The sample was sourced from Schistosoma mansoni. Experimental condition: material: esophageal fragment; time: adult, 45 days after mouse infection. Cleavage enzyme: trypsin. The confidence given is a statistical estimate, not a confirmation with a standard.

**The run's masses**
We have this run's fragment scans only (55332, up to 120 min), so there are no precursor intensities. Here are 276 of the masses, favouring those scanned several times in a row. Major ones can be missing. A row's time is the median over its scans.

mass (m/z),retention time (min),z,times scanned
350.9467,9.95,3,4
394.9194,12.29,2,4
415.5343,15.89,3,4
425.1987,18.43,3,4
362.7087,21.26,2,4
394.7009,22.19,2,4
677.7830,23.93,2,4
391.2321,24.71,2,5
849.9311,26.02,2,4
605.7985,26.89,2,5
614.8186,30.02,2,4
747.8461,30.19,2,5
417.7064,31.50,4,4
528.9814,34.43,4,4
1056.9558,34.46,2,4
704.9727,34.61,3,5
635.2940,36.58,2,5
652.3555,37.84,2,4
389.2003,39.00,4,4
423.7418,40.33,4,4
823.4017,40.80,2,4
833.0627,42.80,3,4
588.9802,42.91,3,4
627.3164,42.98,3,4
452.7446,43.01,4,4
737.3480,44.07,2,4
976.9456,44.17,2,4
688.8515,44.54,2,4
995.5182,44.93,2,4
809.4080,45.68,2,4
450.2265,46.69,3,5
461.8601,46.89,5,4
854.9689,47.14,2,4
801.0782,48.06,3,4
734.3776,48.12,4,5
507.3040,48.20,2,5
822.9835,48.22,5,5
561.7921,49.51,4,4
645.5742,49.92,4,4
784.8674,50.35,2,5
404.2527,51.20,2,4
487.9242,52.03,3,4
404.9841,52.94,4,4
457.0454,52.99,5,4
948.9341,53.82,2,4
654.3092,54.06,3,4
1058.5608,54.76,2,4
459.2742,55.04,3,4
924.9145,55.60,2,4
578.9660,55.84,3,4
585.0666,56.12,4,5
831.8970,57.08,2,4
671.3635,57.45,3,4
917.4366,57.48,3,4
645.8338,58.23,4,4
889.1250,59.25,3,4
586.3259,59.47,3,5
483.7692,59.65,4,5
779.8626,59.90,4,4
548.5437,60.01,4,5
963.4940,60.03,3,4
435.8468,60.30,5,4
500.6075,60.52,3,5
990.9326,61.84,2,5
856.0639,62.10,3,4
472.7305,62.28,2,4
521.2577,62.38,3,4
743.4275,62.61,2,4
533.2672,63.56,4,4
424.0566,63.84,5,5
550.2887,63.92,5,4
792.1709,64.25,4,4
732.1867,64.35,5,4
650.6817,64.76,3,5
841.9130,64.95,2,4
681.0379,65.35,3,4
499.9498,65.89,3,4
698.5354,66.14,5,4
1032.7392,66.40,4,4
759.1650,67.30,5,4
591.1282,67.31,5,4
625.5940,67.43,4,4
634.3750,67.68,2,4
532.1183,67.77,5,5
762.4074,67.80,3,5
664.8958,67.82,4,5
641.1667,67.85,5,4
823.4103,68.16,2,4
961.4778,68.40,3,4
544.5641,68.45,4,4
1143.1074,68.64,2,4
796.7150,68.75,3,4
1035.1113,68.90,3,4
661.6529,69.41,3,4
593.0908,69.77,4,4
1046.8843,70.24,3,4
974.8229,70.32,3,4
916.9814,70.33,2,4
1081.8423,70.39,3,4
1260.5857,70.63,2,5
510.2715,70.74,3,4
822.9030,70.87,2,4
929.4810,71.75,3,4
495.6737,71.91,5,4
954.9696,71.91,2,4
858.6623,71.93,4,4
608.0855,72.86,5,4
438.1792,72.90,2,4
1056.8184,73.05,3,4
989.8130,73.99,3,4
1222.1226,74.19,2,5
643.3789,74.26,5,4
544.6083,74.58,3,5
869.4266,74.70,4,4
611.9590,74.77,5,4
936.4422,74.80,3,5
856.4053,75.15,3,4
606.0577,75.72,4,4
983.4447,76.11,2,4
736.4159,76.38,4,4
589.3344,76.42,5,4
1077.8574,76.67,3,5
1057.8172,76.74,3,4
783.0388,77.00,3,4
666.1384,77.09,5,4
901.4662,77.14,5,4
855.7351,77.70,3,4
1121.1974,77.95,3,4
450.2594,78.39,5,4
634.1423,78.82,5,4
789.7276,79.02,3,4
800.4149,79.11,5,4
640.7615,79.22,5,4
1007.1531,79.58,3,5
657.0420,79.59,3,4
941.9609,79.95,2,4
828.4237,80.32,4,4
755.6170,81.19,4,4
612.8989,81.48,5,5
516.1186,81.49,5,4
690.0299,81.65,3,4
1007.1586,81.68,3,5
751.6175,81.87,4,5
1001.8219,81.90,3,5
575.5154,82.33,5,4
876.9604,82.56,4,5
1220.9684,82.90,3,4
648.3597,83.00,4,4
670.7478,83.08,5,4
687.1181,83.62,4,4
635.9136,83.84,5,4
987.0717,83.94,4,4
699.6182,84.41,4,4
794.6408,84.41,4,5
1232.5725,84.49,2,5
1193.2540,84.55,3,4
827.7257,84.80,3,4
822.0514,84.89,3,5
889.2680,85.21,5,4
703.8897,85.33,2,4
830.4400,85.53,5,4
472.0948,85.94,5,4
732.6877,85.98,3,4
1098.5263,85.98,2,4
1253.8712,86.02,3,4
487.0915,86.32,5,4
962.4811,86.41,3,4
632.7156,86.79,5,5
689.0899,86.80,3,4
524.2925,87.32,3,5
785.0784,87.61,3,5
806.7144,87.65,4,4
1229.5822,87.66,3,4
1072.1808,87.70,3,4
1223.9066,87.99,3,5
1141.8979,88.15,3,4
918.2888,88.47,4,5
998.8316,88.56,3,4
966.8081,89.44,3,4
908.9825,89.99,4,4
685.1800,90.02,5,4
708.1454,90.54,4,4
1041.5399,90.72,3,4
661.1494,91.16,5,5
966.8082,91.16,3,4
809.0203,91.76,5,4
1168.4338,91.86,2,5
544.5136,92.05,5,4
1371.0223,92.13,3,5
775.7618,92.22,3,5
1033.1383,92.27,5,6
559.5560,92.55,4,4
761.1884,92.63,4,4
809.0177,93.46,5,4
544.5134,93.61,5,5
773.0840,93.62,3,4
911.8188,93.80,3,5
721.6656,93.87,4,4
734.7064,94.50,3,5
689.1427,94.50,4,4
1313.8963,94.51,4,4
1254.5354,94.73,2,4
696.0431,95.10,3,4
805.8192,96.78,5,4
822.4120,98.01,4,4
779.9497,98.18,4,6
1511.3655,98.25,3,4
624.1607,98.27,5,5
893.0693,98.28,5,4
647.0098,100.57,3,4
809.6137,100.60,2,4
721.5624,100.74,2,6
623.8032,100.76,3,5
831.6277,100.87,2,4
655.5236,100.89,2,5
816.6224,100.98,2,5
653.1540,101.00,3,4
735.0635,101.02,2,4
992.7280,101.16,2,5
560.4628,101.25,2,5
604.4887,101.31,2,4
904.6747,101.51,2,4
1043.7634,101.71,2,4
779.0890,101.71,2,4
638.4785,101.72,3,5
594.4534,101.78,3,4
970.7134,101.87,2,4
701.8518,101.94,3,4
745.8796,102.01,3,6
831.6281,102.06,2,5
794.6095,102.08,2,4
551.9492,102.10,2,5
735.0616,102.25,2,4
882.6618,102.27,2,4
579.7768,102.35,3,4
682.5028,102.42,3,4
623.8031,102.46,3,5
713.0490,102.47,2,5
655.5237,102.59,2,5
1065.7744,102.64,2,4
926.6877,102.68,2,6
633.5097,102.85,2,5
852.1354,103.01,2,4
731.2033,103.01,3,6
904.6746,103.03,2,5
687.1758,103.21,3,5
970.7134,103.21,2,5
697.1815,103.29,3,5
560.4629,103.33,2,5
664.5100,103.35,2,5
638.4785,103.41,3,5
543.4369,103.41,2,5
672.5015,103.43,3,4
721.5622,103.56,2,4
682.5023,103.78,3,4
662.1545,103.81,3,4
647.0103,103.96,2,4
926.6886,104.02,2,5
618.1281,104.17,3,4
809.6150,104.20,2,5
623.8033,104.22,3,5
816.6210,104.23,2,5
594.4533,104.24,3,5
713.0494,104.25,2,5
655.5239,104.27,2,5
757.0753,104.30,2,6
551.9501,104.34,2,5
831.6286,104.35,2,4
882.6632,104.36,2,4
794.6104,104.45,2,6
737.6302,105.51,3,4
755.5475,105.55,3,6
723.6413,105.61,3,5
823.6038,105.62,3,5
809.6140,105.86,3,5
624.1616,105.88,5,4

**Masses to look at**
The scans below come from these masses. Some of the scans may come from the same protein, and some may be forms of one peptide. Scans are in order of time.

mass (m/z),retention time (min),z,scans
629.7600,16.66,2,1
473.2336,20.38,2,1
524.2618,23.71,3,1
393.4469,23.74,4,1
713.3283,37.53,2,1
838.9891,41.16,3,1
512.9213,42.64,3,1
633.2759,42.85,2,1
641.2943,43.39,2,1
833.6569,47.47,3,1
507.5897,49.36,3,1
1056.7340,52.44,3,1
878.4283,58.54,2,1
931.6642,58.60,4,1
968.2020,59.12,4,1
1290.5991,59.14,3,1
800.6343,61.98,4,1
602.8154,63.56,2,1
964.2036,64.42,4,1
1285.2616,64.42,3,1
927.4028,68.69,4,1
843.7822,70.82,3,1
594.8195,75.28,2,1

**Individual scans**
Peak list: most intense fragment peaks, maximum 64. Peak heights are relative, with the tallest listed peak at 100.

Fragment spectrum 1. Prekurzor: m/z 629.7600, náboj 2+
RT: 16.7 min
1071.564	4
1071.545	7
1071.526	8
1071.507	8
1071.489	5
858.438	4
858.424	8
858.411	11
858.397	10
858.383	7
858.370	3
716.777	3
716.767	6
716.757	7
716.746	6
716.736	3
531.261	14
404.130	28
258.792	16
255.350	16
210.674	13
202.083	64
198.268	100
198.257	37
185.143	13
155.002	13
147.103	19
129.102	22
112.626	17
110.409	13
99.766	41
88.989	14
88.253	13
Peptide: none found

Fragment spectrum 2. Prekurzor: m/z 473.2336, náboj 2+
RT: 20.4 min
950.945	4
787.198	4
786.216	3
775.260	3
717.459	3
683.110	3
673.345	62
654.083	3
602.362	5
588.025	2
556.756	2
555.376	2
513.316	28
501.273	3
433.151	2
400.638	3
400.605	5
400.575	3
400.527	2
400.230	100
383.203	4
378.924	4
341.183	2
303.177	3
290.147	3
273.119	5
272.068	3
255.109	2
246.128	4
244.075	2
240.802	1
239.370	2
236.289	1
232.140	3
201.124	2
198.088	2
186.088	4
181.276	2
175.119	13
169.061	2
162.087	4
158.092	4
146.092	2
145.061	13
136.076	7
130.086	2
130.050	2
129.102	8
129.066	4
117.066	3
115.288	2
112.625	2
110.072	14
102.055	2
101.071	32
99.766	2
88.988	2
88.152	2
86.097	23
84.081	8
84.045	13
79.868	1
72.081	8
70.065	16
Peptide: SGQC[+57.0215]LPAGR
Chance of being right: 99%
Other candidates: none close
Assignments: 175.119: y(1), 232.140: y(2), 303.177: y(3), 400.230: y(4), 513.316: y(5), 673.345: y(6), 145.061: b(2), 273.119: b(3), 433.151: b(4), 158.092: y(1)-NH3, 383.203: y(4)-NH3, 255.109: b(3)-H2O, 117.066: a(2), 129.066: AG internal, 186.088: GQ internal, 70.065: Imm-P, 84.045: Imm-Q-NH3, 86.097: Imm-L/I, 101.071: Imm-Q

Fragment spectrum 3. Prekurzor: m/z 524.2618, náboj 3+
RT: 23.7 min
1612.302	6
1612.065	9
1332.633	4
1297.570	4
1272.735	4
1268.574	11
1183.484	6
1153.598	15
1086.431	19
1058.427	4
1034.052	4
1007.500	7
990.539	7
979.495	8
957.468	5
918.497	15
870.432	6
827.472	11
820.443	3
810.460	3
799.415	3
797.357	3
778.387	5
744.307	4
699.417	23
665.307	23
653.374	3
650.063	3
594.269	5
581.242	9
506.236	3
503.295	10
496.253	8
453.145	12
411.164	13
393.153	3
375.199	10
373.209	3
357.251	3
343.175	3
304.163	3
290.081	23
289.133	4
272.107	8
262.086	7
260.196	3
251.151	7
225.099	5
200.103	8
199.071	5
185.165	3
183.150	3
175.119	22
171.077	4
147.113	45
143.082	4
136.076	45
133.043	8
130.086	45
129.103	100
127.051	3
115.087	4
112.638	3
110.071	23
Peptide: KC[+57.0215]EYYQGREPIK
Chance of being right: 99%
Other candidates: none close
Assignments: 147.113: y(1), 260.196: y(2), 357.251: y(3), 699.417: y(6), 827.472: y(7), 990.539: y(8), 1153.598: y(9), 289.133: b(2), 581.242: b(4), 744.307: b(5), 129.103: y(1)-H2O, 130.086: y(1)-NH3, 810.460: y(7)-NH3, 272.107: b(2)-NH3, 343.175: GRE internal, 453.145: C[+57.0215]EY internal, 133.043: Imm-C(cam), 136.076: Imm-Y
Likely interfering peptide: GAAAIAASC[+57.0215]TR (2+), giving 175.119: y(1), 200.103: b(3), 594.269: y(5), 665.307: y(6), 778.387: y(7)

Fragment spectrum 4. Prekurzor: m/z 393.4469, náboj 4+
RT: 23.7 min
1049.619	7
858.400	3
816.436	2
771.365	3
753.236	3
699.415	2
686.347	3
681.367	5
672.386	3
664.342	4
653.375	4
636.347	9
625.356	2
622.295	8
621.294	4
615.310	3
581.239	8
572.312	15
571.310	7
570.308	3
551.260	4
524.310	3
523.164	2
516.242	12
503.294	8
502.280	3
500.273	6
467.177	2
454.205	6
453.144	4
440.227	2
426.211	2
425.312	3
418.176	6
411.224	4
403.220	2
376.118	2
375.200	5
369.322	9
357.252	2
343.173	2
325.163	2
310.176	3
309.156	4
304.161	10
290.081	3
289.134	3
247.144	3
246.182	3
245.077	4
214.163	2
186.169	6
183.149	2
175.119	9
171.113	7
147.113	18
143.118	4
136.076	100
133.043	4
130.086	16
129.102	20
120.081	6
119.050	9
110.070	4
The same neutral mass as scan 3, in a different charge state and at about the same time. The peaks in common include scan 3's b(2), b(4), y(1), y(3) and y(6).
Peptide: KC[+57.0215]EYYQGREPIK
Chance of being right: 99%
Other candidates: none close
Assignments: 147.113: y(1), 357.252: y(3), 699.415: y(6), 289.134: b(2), 418.176: b(3), 581.239: b(4), 129.102: y(1)-H2O, 130.086: y(1)-NH3, 325.163: GRE-H2O internal, 343.173: GRE internal, 440.227: GREP internal, 453.144: C[+57.0215]EY internal, 133.043: Imm-C(cam), 136.076: Imm-Y

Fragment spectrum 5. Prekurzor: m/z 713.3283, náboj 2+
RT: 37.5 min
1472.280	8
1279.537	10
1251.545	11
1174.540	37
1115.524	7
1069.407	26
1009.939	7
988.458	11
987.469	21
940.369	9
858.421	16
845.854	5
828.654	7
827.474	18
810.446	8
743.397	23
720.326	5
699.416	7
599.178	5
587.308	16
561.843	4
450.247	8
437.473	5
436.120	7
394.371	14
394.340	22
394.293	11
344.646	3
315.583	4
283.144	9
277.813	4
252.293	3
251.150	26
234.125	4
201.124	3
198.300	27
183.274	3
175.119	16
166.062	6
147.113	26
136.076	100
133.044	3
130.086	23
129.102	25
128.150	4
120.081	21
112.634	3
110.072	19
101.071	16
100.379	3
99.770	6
Compared with scan 4, the neutral mass is about 145.12 Da lighter. Shared peaks include that scan's y(1) and y(6). Shifted by that mass: that scan's b(4) to 436.120 (b(3) here).
Peptide: C[+39.9949]EYYQGREPIK
Chance of being right: 70%
Other candidates: none close
Assignments: 147.113: y(1), 699.416: y(6), 827.474: y(7), 436.120: b(3), 599.178: b(4), 940.369: b(7), 1069.407: b(8), 1279.537: b(10), 129.102: y(1)-H2O, 130.086: y(1)-NH3, 810.446: y(7)-NH3, 1251.545: a(10), 101.071: Imm-Q, 136.076: Imm-Y

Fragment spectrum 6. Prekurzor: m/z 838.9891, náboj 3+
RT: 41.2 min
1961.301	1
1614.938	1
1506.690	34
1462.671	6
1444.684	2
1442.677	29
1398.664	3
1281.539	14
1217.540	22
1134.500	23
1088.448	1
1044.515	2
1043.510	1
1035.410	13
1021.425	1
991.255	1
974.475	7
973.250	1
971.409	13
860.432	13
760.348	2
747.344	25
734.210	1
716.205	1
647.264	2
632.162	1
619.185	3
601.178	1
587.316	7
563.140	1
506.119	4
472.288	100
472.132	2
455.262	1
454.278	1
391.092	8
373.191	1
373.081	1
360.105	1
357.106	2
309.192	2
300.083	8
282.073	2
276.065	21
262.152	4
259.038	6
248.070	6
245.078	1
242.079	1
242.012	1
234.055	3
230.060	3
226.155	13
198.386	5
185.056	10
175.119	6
Peptide: DC[+57.0215]DDGSDEDPKM[+15.9949]C[+57.0215]NIC[+57.0215]DPLSR
Chance of being right: 99%
Other candidates: none close
Assignments: 175.119: y(1), 262.152: y(2), 472.288: y(4), 587.316: y(5), 747.344: y(6), 860.432: y(7), 974.475: y(8), 1134.500: y(9), 1281.539: y(10), 1506.690: y(12), 276.065: b(2), 391.092: b(3), 506.119: b(4), 563.140: b(5), 454.278: y(4)-H2O, 455.262: y(4)-NH3, 1217.540: y(10)-CH4SO, 373.081: b(3)-H2O, 632.162: b(6)-H2O, 991.255: b(9)-H2O, 248.070: a(2), 226.155: PK internal, 245.078: DE internal, 360.105: DED internal, 373.191: PKM[+15.9949] internal, 647.264: PKM[+15.9949]C[+57.0215]N internal, 760.348: PKM[+15.9949]C[+57.0215]NI internal

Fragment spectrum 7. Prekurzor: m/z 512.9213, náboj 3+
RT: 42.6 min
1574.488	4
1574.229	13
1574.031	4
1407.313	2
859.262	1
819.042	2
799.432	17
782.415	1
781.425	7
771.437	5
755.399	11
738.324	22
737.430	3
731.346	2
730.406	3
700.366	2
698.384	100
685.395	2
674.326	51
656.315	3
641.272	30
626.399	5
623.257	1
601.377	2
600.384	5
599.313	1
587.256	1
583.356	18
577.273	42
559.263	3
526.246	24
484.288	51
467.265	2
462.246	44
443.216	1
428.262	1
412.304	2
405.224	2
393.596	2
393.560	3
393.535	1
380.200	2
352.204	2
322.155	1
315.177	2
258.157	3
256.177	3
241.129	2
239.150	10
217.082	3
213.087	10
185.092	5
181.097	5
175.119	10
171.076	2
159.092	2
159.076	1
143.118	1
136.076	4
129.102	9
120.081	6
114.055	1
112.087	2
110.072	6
Peptide: VRLDVDTPDGFM[+15.9949]R
Chance of being right: 99%
Other candidates: none close
Assignments: 175.119: y(1), 322.155: y(2), 526.246: y(4), 641.272: y(5), 738.324: y(6), 256.177: b(2), 484.288: b(4), 583.356: b(5), 698.384: b(6), 799.432: b(7), 258.157: y(2)-CH4SO, 405.224: y(3)-CH4SO, 462.246: y(4)-CH4SO, 577.273: y(5)-CH4SO, 623.257: y(5)-H2O, 674.326: y(6)-CH4SO, 239.150: b(2)-NH3, 120.081: b(2)-NH3++, 467.265: b(4)-NH3, 781.425: b(7)-H2O, 771.437: a(7), 185.092: PD-CO internal, 213.087: PD internal, 217.082: DT internal, 443.216: LDVD internal, 112.087: Imm-R-NH3

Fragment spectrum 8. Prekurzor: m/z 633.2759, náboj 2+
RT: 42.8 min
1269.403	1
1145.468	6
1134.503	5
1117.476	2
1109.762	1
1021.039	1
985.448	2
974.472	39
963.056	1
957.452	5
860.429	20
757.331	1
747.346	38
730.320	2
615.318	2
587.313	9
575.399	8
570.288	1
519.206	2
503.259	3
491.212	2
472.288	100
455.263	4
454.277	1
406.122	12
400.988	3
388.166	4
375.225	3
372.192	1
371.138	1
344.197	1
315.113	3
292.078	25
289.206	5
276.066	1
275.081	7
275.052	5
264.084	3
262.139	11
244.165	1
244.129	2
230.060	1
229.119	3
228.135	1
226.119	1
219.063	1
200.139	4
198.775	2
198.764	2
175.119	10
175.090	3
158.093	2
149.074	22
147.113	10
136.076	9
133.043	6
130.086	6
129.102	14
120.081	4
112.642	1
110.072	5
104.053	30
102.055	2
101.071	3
Compared with scan 6, this peptide measures about 1249.41 Da lighter. Recurring here: that scan's y(1), y(4), y(5), y(6), y(7), y(8) and y(9).
Peptide: MC[+57.0215]NIC[+57.0215]DPLSR
Chance of being right: 99%
Other candidates: none close
Assignments: 175.119: y(1), 472.288: y(4), 587.313: y(5), 747.346: y(6), 860.429: y(7), 974.472: y(8), 1134.503: y(9), 292.078: b(2), 406.122: b(3), 519.206: b(4), 158.093: y(1)-NH3, 454.277: y(4)-H2O, 455.263: y(4)-NH3, 570.288: y(5)-NH3, 730.320: y(6)-NH3, 957.452: y(8)-NH3, 1117.476: y(9)-NH3, 264.084: a(2), 491.212: a(4), 200.139: NI-CO internal, 228.135: NI internal, 275.081: C[+57.0215]N internal, 276.066: C[+57.0215]D internal, 388.166: C[+57.0215]NI internal, 104.053: Imm-M, 133.043: Imm-C(cam)

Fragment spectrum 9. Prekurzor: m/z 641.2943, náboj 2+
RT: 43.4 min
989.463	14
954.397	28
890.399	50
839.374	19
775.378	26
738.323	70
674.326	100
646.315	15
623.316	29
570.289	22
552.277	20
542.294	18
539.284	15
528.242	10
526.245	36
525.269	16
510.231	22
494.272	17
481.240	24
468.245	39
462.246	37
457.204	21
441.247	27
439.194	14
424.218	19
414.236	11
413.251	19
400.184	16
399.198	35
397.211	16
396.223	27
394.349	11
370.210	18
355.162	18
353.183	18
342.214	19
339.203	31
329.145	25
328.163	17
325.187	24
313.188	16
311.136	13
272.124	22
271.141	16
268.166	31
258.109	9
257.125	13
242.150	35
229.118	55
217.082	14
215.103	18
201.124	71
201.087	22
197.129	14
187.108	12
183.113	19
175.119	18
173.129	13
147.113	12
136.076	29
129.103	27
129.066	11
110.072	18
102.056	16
Compared with scan 7, the neutral mass is about 255.17 Da lighter. Recurring here: scan 7's y(1), y(4) and y(6). Shifted by that mass: scan 7's b(4) to 229.118 (b(2) here).
Peptide: LDVDTPDGFM[+15.9949]R
Chance of being right: 99%
Other candidates: none close
Assignments: 175.119: y(1), 526.245: y(4), 738.323: y(6), 839.374: y(7), 954.397: y(8), 229.118: b(2), 462.246: y(4)-CH4SO, 674.326: y(6)-CH4SO, 775.378: y(7)-CH4SO, 890.399: y(8)-CH4SO, 989.463: y(9)-CH4SO, 201.124: a(2)

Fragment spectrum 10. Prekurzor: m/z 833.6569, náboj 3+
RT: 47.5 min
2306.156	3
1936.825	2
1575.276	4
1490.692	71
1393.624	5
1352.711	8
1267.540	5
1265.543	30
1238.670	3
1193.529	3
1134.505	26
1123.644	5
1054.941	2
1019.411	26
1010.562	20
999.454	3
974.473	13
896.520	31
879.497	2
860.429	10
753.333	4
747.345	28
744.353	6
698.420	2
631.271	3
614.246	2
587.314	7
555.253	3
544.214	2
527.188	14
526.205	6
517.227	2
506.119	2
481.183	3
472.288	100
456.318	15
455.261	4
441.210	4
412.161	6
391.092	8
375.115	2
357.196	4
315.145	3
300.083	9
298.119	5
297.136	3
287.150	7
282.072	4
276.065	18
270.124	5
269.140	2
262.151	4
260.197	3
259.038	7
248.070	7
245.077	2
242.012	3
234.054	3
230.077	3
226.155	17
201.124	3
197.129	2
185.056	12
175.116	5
Relative to scan 6, the neutral mass is about 16.00 Da lighter. The peaks in common include that scan's y(1), y(2), y(4), y(5), y(6), y(7), y(8) and y(9). Shifted by that mass: that scan's y(10) to 1265.543, y(12) to 1490.692.
Peptide: DC[+57.0215]DDGSDEDPKMC[+57.0215]NIC[+57.0215]DPLSR
Chance of being right: 99%
Other candidates: none close
Assignments: 175.116: y(1), 262.151: y(2), 472.288: y(4), 587.314: y(5), 747.345: y(6), 860.429: y(7), 974.473: y(8), 1134.505: y(9), 1265.543: y(10), 1490.692: y(12), 1936.825: y(16), 1054.941: y(18)++, 276.065: b(2), 391.092: b(3), 506.119: b(4), 455.261: y(4)-NH3, 248.070: a(2), 201.124: LS internal, 226.155: PK internal, 245.077: DE internal, 357.196: PKM internal, 375.115: DDGS internal, 517.227: PKMC[+57.0215] internal, 631.271: PKMC[+57.0215]N internal, 744.353: PKMC[+57.0215]NI internal
Likely interfering peptide: QWNDINPTNQPVIK (2+), giving 260.197: y(2), 315.145: b(2), 456.318: y(4), 544.214: b(4), 698.420: y(6), 896.520: y(8), 1010.562: y(9), 1123.644: y(10), 1238.670: y(11), 1352.711: y(12)

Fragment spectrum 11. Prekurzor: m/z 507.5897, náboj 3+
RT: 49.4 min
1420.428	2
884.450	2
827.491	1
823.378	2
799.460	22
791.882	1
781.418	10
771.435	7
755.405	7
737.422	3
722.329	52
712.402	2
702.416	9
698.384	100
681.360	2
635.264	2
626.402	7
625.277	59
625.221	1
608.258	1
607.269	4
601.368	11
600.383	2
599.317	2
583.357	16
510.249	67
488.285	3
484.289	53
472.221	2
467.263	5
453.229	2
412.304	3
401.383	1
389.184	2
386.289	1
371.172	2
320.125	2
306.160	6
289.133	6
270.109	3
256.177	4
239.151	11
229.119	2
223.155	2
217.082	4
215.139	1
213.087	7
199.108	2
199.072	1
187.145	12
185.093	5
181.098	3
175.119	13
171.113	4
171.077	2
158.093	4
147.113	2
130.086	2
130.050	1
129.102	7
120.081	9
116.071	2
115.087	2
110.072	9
Relative to scan 7, this peptide measures about 15.99 Da lighter. Recurring here: scan 7's b(2), b(4), b(5), b(6) and y(1). Moved by the same mass: scan 7's y(2) to 306.160, y(4) to 510.249, y(5) to 625.277, y(6) to 722.329.
Peptide: VRLDVDTPDGFMR
Chance of being right: 99%
Other candidates: none close
Assignments: 175.119: y(1), 306.160: y(2), 453.229: y(3), 510.249: y(4), 625.277: y(5), 722.329: y(6), 823.378: y(7), 256.177: b(2), 484.289: b(4), 583.357: b(5), 698.384: b(6), 158.093: y(1)-NH3, 289.133: y(2)-NH3, 607.269: y(5)-H2O, 239.151: b(2)-NH3, 467.263: b(4)-NH3, 681.360: b(6)-NH3, 781.418: b(7)-H2O, 171.113: TP-CO internal, 181.098: TP-H2O internal, 185.093: PD-CO internal, 199.072: DT-H2O internal, 199.108: TP internal, 213.087: PD internal, 217.082: DT internal, 229.119: LD internal, 270.109: PDG internal, 320.125: DGF internal, 120.081: Imm-F

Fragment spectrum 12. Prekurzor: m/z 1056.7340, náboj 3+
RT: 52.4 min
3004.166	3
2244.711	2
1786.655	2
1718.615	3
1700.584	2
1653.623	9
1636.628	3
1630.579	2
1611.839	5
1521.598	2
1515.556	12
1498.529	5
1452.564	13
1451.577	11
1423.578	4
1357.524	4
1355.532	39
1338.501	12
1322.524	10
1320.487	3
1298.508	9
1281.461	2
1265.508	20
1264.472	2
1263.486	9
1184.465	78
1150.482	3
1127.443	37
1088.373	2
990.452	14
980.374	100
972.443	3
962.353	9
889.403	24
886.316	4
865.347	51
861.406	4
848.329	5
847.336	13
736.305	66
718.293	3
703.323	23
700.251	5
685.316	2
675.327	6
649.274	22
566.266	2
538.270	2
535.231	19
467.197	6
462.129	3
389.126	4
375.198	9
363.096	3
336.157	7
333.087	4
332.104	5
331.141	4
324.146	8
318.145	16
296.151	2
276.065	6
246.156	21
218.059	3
Peptide: STFMVHWTC[+57.0215]DGESDC[+57.0215]GNGFDESNC[+57.0215]EAR
Chance of being right: 99%
Other candidates: none close
Assignments: 246.156: y(2), 375.198: y(3), 535.231: y(4), 649.274: y(5), 736.305: y(6), 865.347: y(7), 980.374: y(8), 1127.443: y(9), 1184.465: y(10), 1298.508: y(11), 1355.532: y(12), 1515.556: y(13), 1630.579: y(14), 336.157: b(3), 467.197: b(4), 566.266: b(5), 703.323: b(6), 889.403: b(7), 990.452: b(8), 1150.482: b(9), 1265.508: b(10), 1322.524: b(11), 1451.577: b(12), 1653.623: b(14), 718.293: y(6)-H2O, 847.336: y(7)-H2O, 1338.501: y(12)-NH3, 1498.529: y(13)-NH3, 1700.584: y(15)-NH3, 318.145: b(3)-H2O, 685.316: b(6)-H2O, 972.443: b(8)-H2O, 538.270: a(5), 675.327: a(6), 861.406: a(7), 1423.578: a(12), 218.059: C[+57.0215]G internal, 276.065: C[+57.0215]D internal, 296.151: HW-CO internal, 324.146: HW internal, 332.104: C[+57.0215]GN internal, 333.087: C[+57.0215]DG internal, 363.096: SDC[+57.0215] internal, 389.126: C[+57.0215]GNG internal, 462.129: C[+57.0215]DGE internal

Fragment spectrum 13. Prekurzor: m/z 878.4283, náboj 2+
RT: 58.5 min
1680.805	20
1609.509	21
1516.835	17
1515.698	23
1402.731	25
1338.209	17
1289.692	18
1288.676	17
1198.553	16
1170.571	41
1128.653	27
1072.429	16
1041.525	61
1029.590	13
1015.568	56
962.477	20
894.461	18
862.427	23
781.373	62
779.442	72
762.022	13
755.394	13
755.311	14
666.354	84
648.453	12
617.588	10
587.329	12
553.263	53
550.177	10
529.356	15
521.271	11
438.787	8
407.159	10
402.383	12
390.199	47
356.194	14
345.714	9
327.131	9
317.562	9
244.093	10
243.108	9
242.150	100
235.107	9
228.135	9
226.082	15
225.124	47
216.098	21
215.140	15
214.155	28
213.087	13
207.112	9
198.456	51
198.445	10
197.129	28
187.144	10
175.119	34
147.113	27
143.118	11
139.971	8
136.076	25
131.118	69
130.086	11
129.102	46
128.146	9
Peptide: IQNTEEFLDLYGGEK
Chance of being right: 99%
Other candidates: none close
Assignments: 147.113: y(1), 390.199: y(4), 553.263: y(5), 666.354: y(6), 781.373: y(7), 894.461: y(8), 1041.525: y(9), 521.271: y(9)++, 1170.571: y(10), 242.150: b(2), 356.194: b(3), 129.102: y(1)-H2O, 130.086: y(1)-NH3, 225.124: b(2)-NH3, 214.155: a(2), 216.098: NT internal, 226.082: GGE-H2O internal, 243.108: QN internal, 244.093: GGE internal, 407.159: YGGE internal, 136.076: Imm-Y

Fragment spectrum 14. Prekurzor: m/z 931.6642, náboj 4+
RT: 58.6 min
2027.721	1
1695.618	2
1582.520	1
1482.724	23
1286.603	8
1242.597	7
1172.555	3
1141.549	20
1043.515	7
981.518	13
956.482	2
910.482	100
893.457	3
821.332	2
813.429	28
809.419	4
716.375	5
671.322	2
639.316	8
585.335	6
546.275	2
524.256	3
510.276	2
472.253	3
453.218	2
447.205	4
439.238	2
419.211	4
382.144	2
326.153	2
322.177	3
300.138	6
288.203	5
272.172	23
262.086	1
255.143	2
Peptide: QIPMAFVC[+57.0215]DKDRDC[+57.0215]SDGEDELTC[+57.0215]APPMIAEPR
Chance of being right: 90%
Other candidates: none close
Assignments: 272.172: y(2), 472.253: y(4), 585.335: y(5), 716.375: y(6), 813.429: y(7), 910.482: y(8), 981.518: y(9), 1141.549: y(10), 1242.597: y(11), 255.143: y(2)-NH3, 893.457: y(8)-NH3, 322.177: b(3)-NH3, 453.218: b(4)-NH3, 524.256: b(5)-NH3, 671.322: b(6)-NH3, 1172.555: b(10)-H2O, 262.086: TC[+57.0215] internal, 300.138: PMA internal, 326.153: PPM internal, 439.238: PPMI internal, 447.205: PMAF internal, 510.276: PPMIA internal, 546.275: PMAFV internal, 639.316: PPMIAE internal

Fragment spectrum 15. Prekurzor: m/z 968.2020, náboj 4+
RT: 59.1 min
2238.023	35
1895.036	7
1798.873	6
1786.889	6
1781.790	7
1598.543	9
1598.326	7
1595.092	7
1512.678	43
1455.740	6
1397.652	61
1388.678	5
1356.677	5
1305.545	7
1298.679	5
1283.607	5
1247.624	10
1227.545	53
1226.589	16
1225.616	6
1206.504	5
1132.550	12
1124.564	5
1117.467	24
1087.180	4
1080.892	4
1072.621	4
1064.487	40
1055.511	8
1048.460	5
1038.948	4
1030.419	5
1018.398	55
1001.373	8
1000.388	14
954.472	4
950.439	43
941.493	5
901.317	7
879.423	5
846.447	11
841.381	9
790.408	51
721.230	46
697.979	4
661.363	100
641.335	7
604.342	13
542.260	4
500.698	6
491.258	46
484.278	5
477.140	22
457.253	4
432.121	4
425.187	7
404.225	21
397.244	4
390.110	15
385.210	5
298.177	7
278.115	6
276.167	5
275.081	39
Peptide: NC[+57.0215]DSPM[+15.9949]PTVVSTLTISNVRPGDDGIYNC[+57.0215]EGLSGATR
Chance of being right: 99%
Other candidates: none close
Assignments: 276.167: y(2), 404.225: y(4), 491.258: y(5), 604.342: y(6), 661.363: y(7), 790.408: y(8), 950.439: y(9), 1064.487: y(10), 1227.545: y(11), 1397.652: y(13), 1512.678: y(14), 1781.790: y(17), 2238.023: y(21), 1226.589: y(23)++, 275.081: b(2), 390.110: b(3), 477.140: b(4), 721.230: b(6), 1018.398: b(9), 1117.467: b(10), 1305.545: b(12), 901.317: b(8)-H2O, 1000.388: b(9)-H2O, 1001.373: b(9)-NH3, 278.115: YN internal, 298.177: PTV internal, 397.244: PTVV internal, 457.253: SNVR internal, 484.278: PTVVS internal, 641.335: PM[+15.9949]PTVV internal

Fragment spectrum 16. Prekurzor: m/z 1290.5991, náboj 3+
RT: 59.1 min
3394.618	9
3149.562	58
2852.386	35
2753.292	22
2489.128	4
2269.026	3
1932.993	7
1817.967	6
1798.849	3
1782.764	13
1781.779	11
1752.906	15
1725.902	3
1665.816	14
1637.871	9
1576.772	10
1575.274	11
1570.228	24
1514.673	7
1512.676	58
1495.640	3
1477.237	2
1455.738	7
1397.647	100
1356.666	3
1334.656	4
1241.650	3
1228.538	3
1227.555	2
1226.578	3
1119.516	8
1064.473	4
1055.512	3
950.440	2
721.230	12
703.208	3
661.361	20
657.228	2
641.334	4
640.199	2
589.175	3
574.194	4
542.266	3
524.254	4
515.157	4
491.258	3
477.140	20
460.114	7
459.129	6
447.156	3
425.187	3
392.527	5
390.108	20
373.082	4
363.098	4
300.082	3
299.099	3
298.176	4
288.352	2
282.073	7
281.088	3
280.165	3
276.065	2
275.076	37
The same neutral mass as scan 15, in a different charge state and at about the same time. Shared peaks include scan 15's y(7), y(9), y(10), y(11), y(13), y(14), y(17) and y(23)++.
Peptide: NC[+57.0215]DSPM[+15.9949]PTVVSTLTISNVRPGDDGIYNC[+57.0215]EGLSGATR
Chance of being right: 90%
Other candidates: none close
Assignments: 491.258: y(5), 661.361: y(7), 950.440: y(9), 1064.473: y(10), 1227.555: y(11), 1397.647: y(13), 1512.676: y(14), 1781.779: y(17), 1119.516: y(21)++, 1226.578: y(23)++, 2753.292: y(26), 2852.386: y(27), 3149.562: y(30), 1575.274: y(30)++, 390.108: b(3), 477.140: b(4), 574.194: b(5), 721.230: b(6), 1495.640: y(14)-NH3, 373.082: b(3)-NH3, 459.129: b(4)-H2O, 460.114: b(4)-NH3, 657.228: b(6)-CH4SO, 276.065: C[+57.0215]D internal, 280.165: PTV-H2O internal, 298.176: PTV internal, 363.098: C[+57.0215]DS internal, 447.156: DSPM[+15.9949] internal, 542.266: PM[+15.9949]PTV internal, 641.334: PM[+15.9949]PTVV internal

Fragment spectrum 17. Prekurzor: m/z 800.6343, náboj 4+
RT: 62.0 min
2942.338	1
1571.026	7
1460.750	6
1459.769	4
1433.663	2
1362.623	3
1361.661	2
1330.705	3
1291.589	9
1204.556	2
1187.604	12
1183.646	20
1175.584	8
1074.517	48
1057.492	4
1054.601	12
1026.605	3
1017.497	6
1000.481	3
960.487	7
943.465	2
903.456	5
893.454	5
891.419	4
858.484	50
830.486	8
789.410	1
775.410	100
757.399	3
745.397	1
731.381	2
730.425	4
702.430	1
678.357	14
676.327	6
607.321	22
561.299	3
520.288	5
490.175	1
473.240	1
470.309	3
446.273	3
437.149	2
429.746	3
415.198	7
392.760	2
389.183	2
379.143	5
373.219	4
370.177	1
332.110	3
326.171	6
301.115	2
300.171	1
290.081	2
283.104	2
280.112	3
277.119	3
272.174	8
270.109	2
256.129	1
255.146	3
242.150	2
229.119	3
Peptide: LTVRPYQPVEFEC[+57.0215]FAASEDGQPASFTPR
Chance of being right: 99%
Other candidates: none close
Assignments: 272.174: y(2), 373.219: y(3), 520.288: y(4), 607.321: y(5), 678.357: y(6), 775.410: y(7), 960.487: y(9), 1204.556: y(11), 1291.589: y(12), 1362.623: y(13), 1433.663: y(14), 470.309: b(4), 730.425: b(6), 858.484: b(7), 429.746: b(7)++, 1054.601: b(9), 1183.646: b(10), 1330.705: b(11), 1459.769: b(12), 255.146: y(2)-NH3, 757.399: y(7)-H2O, 943.465: y(9)-NH3, 702.430: a(6), 830.486: a(7), 1026.605: a(9), 229.119: VE internal, 256.129: PAS internal, 277.119: EF internal, 290.081: EC[+57.0215] internal, 301.115: DGQ internal, 326.171: PVE internal, 332.110: SED internal, 379.143: C[+57.0215]FA internal, 389.183: PYQ internal, 437.149: FEC[+57.0215] internal, 473.240: PVEF internal

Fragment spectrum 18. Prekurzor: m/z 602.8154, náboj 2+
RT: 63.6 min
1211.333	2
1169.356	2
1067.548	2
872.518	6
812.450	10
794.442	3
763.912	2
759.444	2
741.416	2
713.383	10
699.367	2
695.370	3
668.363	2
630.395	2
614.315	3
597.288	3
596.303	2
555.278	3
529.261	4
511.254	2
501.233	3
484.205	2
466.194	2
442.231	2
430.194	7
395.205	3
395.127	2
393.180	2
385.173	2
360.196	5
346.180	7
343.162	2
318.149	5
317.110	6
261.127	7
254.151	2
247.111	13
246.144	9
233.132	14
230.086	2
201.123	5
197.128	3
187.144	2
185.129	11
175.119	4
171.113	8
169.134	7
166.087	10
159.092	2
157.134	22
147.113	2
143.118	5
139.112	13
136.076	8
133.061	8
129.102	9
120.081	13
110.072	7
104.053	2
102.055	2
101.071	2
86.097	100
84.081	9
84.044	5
Peptide: ALSNDLVVM[+15.9949]IGG
Chance of being right: 99%
Other candidates: none close
Assignments: 133.061: y(2), 246.144: y(3), 393.180: y(4), 185.129: b(2), 501.233: b(5), 614.315: b(6), 713.383: b(7), 812.450: b(8), 254.151: b(3)-H2O, 484.205: b(5)-NH3, 596.303: b(6)-H2O, 597.288: b(6)-NH3, 695.370: b(7)-H2O, 794.442: b(8)-H2O, 157.134: a(2), 143.118: IG-CO internal, 171.113: IG internal, 201.123: LS internal, 233.132: M[+15.9949]I-CO internal, 247.111: VM[+15.9949] internal, 261.127: M[+15.9949]I internal, 317.110: SND internal, 318.149: M[+15.9949]IG internal, 343.162: NDL internal, 346.180: VVM[+15.9949] internal, 360.196: VM[+15.9949]I internal, 430.194: LSND internal, 442.231: NDLV internal, 86.097: Imm-L/I, 104.053: Imm-M

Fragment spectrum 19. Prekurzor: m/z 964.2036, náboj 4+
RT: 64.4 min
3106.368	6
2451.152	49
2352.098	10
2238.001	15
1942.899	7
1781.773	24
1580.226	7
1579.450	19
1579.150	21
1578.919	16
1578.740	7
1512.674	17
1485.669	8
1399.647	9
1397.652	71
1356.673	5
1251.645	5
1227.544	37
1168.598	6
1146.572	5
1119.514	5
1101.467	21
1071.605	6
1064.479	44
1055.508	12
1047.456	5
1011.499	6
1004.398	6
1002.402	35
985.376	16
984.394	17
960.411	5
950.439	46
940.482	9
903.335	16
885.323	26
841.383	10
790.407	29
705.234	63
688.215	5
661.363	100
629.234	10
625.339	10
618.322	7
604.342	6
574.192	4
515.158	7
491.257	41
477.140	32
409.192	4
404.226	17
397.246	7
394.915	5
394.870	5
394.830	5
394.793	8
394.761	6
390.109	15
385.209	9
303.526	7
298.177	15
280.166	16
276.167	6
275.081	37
Relative to scan 16, the neutral mass is about 15.99 Da lighter. The peaks in common include scan 16's y(7), y(9), y(10), y(11), y(13), y(14), y(17) and y(21)++. Shifted by that mass: scan 16's b(6) to 705.234.
Peptide: NC[+57.0215]DSPMPTVVSTLTISNVRPGDDGIYNC[+57.0215]EGLSGATR
Chance of being right: 99%
Other candidates: none close
Assignments: 276.167: y(2), 404.226: y(4), 491.257: y(5), 604.342: y(6), 661.363: y(7), 790.407: y(8), 950.439: y(9), 1064.479: y(10), 1227.544: y(11), 1397.652: y(13), 1512.674: y(14), 1781.773: y(17), 1119.514: y(21)++, 275.081: b(2), 390.109: b(3), 477.140: b(4), 574.192: b(5), 705.234: b(6), 903.335: b(8), 1002.402: b(9), 1101.467: b(10), 1047.456: y(10)-NH3, 885.323: b(8)-H2O, 984.394: b(9)-H2O, 985.376: b(9)-NH3, 1485.669: b(14)-H2O, 280.166: PTV-H2O internal, 298.177: PTV internal, 397.246: PTVV internal, 625.339: PMPTVV internal

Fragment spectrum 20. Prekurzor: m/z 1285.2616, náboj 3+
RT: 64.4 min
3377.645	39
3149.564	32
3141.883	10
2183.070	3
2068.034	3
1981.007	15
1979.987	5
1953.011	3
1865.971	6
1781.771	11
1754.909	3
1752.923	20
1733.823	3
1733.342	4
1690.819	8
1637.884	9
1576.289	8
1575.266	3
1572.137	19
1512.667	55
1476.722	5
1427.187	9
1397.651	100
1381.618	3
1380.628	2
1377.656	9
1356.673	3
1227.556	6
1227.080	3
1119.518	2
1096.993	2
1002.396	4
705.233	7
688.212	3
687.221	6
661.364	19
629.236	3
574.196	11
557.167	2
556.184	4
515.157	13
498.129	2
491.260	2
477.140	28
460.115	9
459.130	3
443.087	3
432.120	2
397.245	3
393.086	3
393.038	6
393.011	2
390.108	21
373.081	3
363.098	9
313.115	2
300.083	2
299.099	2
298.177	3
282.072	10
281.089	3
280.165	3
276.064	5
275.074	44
Same neutral mass as scan 19, at another charge and at about the same time. Recurring here: that scan's b(9), y(5), y(7), y(11), y(13), y(14), y(17) and y(21)++.
Peptide: NC[+57.0215]DSPMPTVVSTLTISNVRPGDDGIYNC[+57.0215]EGLSGATR
Chance of being right: 90%
Other candidates: none close
Assignments: 491.260: y(5), 661.364: y(7), 1227.556: y(11), 1397.651: y(13), 1512.667: y(14), 1781.771: y(17), 1119.518: y(21)++, 3149.564: y(30), 1575.266: y(30)++, 3377.645: y(32), 390.108: b(3), 477.140: b(4), 574.196: b(5), 705.233: b(6), 1002.396: b(9), 1380.628: y(13)-NH3, 373.081: b(3)-NH3, 459.130: b(4)-H2O, 460.115: b(4)-NH3, 556.184: b(5)-H2O, 557.167: b(5)-NH3, 687.221: b(6)-H2O, 688.212: b(6)-NH3, 276.064: C[+57.0215]D internal, 280.165: PTV-H2O internal, 298.177: PTV internal, 363.098: C[+57.0215]DS internal, 397.245: PTVV internal

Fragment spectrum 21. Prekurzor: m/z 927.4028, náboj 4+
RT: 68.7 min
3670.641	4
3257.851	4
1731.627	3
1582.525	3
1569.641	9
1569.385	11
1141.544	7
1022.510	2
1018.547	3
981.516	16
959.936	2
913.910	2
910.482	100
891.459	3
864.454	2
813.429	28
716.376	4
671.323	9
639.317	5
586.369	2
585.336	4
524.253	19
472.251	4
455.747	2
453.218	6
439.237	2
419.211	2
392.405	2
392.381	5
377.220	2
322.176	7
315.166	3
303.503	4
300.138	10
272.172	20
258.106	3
Relative to scan 14, this peptide measures about 17.05 Da lighter. Recurring here: scan 14's y(2), y(4), y(5), y(6), y(7), y(8), y(9) and y(10).
Peptide: [-17.0265]-QIPMAFVC[+57.0215]DKDRDC[+57.0215]SDGEDELTC[+57.0215]APPMIAEPR
Chance of being right: 90%
Other candidates: none close
Assignments: 272.172: y(2), 472.251: y(4), 585.336: y(5), 716.376: y(6), 813.429: y(7), 910.482: y(8), 455.747: y(8)++, 981.516: y(9), 1141.544: y(10), 322.176: b(3), 453.218: b(4), 524.253: b(5), 671.323: b(6), 300.138: PMA internal, 439.237: PPMI internal, 639.317: PPMIAE internal

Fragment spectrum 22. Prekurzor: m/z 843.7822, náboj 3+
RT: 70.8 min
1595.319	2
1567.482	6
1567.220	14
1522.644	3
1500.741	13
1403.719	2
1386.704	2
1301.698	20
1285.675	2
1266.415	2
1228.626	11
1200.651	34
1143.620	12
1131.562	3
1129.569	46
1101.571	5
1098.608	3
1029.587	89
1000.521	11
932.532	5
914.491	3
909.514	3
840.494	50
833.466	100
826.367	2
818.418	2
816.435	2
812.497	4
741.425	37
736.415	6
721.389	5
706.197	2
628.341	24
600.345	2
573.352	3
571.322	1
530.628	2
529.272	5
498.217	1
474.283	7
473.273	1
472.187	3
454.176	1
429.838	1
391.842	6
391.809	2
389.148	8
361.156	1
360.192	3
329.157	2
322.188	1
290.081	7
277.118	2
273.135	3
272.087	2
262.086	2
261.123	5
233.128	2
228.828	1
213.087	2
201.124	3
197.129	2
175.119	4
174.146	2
Peptide: RGDTVVLVC[+57.0215]EVTGNPVPYVIWR
Chance of being right: 99%
Other candidates: none close
Assignments: 175.119: y(1), 474.283: y(3), 573.352: y(4), 736.415: y(5), 833.466: y(6), 932.532: y(7), 1029.587: y(8), 1143.620: y(9), 1200.651: y(10), 1301.698: y(11), 329.157: b(3), 529.272: b(5), 628.341: b(6), 741.425: b(7), 840.494: b(8), 1000.521: b(9), 1129.569: b(10), 1228.626: b(11), 1386.704: b(13), 1500.741: b(14), 816.435: y(6)-NH3, 600.345: a(6), 812.497: a(8), 1101.571: a(10), 197.129: PV internal, 201.124: TV internal, 233.128: PY-CO internal, 261.123: PY internal, 262.086: C[+57.0215]E-CO internal, 290.081: C[+57.0215]E internal, 360.192: VPY internal, 389.148: VC[+57.0215]E internal, 473.273: PYVI internal

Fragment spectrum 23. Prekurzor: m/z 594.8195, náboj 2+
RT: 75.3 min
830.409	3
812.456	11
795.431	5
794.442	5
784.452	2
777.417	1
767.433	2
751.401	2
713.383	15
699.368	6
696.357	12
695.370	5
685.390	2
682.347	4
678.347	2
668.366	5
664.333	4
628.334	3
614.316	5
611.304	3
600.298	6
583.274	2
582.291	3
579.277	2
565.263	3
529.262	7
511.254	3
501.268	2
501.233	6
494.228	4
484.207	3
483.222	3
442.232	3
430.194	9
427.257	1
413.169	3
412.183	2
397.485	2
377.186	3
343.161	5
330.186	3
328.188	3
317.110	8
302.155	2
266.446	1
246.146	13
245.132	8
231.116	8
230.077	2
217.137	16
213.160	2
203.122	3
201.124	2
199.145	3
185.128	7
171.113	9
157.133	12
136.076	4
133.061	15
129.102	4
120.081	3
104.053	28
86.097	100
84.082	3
Relative to scan 18, the neutral mass is about 15.99 Da lighter. Shared peaks include that scan's b(2), b(5), b(6), b(7), b(8), y(2) and y(3). Shifted by that mass: scan 18's y(4) to 377.186.
Peptide: ALSNDLVVMIGG
Chance of being right: 99%
Other candidates: none close
Assignments: 133.061: y(2), 246.146: y(3), 377.186: y(4), 185.128: b(2), 501.233: b(5), 614.316: b(6), 713.383: b(7), 812.456: b(8), 483.222: b(5)-H2O, 484.207: b(5)-NH3, 695.370: b(7)-H2O, 696.357: b(7)-NH3, 794.442: b(8)-H2O, 795.431: b(8)-NH3, 157.133: a(2), 685.390: a(7), 171.113: IG internal, 199.145: VV internal, 201.124: LS internal, 203.122: VM-CO internal, 213.160: LV internal, 217.137: MI-CO internal, 230.077: ND internal, 231.116: VM internal, 245.132: MI internal, 302.155: MIG internal, 317.110: SND internal, 328.188: DLV internal, 330.186: VVM internal, 343.161: NDL internal, 427.257: DLVV internal, 430.194: LSND internal, 442.232: NDLV internal, 86.097: Imm-L/I, 104.053: Imm-M

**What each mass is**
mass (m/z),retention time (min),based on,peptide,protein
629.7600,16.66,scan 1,unknown,-
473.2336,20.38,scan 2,SGQC[+57.0215]LPAGR,Low-density lipoprotein receptor (Ldl) (A0A3Q0KD55)
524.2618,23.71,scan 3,KC[+57.0215]EYYQGREPIK,Low-density lipoprotein receptor (Ldl) (A0A3Q0KD55)
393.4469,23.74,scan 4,KC[+57.0215]EYYQGREPIK,Low-density lipoprotein receptor (Ldl) (A0A3Q0KD55)
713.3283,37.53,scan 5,C[+39.9949]EYYQGREPIK (uncertain),"Low-density lipoprotein receptor (Ldl) (A0A3Q0KD55), if the peptide is right"
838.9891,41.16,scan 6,DC[+57.0215]DDGSDEDPKM[+15.9949]C[+57.0215]NIC[+57.0215]DPLSR,Low-density lipoprotein receptor (Ldl) (A0A3Q0KD55)
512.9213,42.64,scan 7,VRLDVDTPDGFM[+15.9949]R,Low-density lipoprotein receptor (Ldl) (A0A3Q0KD55)
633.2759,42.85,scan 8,MC[+57.0215]NIC[+57.0215]DPLSR,Low-density lipoprotein receptor (Ldl) (A0A3Q0KD55)
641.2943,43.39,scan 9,LDVDTPDGFM[+15.9949]R,Low-density lipoprotein receptor (Ldl) (A0A3Q0KD55)
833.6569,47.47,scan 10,DC[+57.0215]DDGSDEDPKMC[+57.0215]NIC[+57.0215]DPLSR,Low-density lipoprotein receptor (Ldl) (A0A3Q0KD55)
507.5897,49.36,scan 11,VRLDVDTPDGFMR,Low-density lipoprotein receptor (Ldl) (A0A3Q0KD55)
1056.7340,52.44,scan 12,STFMVHWTC[+57.0215]DGESDC[+57.0215]GNGFDESNC[+57.0215]EAR,Low-density lipoprotein receptor (Ldl) (A0A3Q0KD55)
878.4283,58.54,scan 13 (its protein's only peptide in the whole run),IQNTEEFLDLYGGEK,protein-tyrosine-phosphatase (A0A3Q0KEE1) (rests on one peptide)
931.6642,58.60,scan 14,QIPMAFVC[+57.0215]DKDRDC[+57.0215]SDGEDELTC[+57.0215]APPMIAEPR,Low-density lipoprotein receptor (Ldl) (A0A3Q0KD55)
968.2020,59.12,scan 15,NC[+57.0215]DSPM[+15.9949]PTVVSTLTISNVRPGDDGIYNC[+57.0215]EGLSGATR,Low-density lipoprotein receptor (Ldl) (A0A3Q0KD55)
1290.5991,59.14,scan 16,NC[+57.0215]DSPM[+15.9949]PTVVSTLTISNVRPGDDGIYNC[+57.0215]EGLSGATR,Low-density lipoprotein receptor (Ldl) (A0A3Q0KD55)
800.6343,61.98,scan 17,LTVRPYQPVEFEC[+57.0215]FAASEDGQPASFTPR,Low-density lipoprotein receptor (Ldl) (A0A3Q0KD55)
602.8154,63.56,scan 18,ALSNDLVVM[+15.9949]IGG,Low-density lipoprotein receptor (Ldl) (A0A3Q0KD55)
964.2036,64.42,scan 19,NC[+57.0215]DSPMPTVVSTLTISNVRPGDDGIYNC[+57.0215]EGLSGATR,Low-density lipoprotein receptor (Ldl) (A0A3Q0KD55)
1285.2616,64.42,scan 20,NC[+57.0215]DSPMPTVVSTLTISNVRPGDDGIYNC[+57.0215]EGLSGATR,Low-density lipoprotein receptor (Ldl) (A0A3Q0KD55)
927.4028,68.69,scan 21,[-17.0265]-QIPMAFVC[+57.0215]DKDRDC[+57.0215]SDGEDELTC[+57.0215]APPMIAEPR,Low-density lipoprotein receptor (Ldl) (A0A3Q0KD55)
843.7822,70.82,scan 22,RGDTVVLVC[+57.0215]EVTGNPVPYVIWR,Low-density lipoprotein receptor (Ldl) (A0A3Q0KD55)
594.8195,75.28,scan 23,ALSNDLVVMIGG,Low-density lipoprotein receptor (Ldl) (A0A3Q0KD55)

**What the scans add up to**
- Scans 2, 3, 4, 6, 7, 8, 9, 10, 11, 12, 14, 15, 16, 17, 18, 19, 20, 21, 22 and 23: 12 peptides of Low-density lipoprotein receptor (Ldl) (A0A3Q0KD55). These scans cover residues 581-593, 650-677, 744-752, 759-818, 836-867, 875-896 and 917-964 of its 964 residues. Scan 5 may belong here too.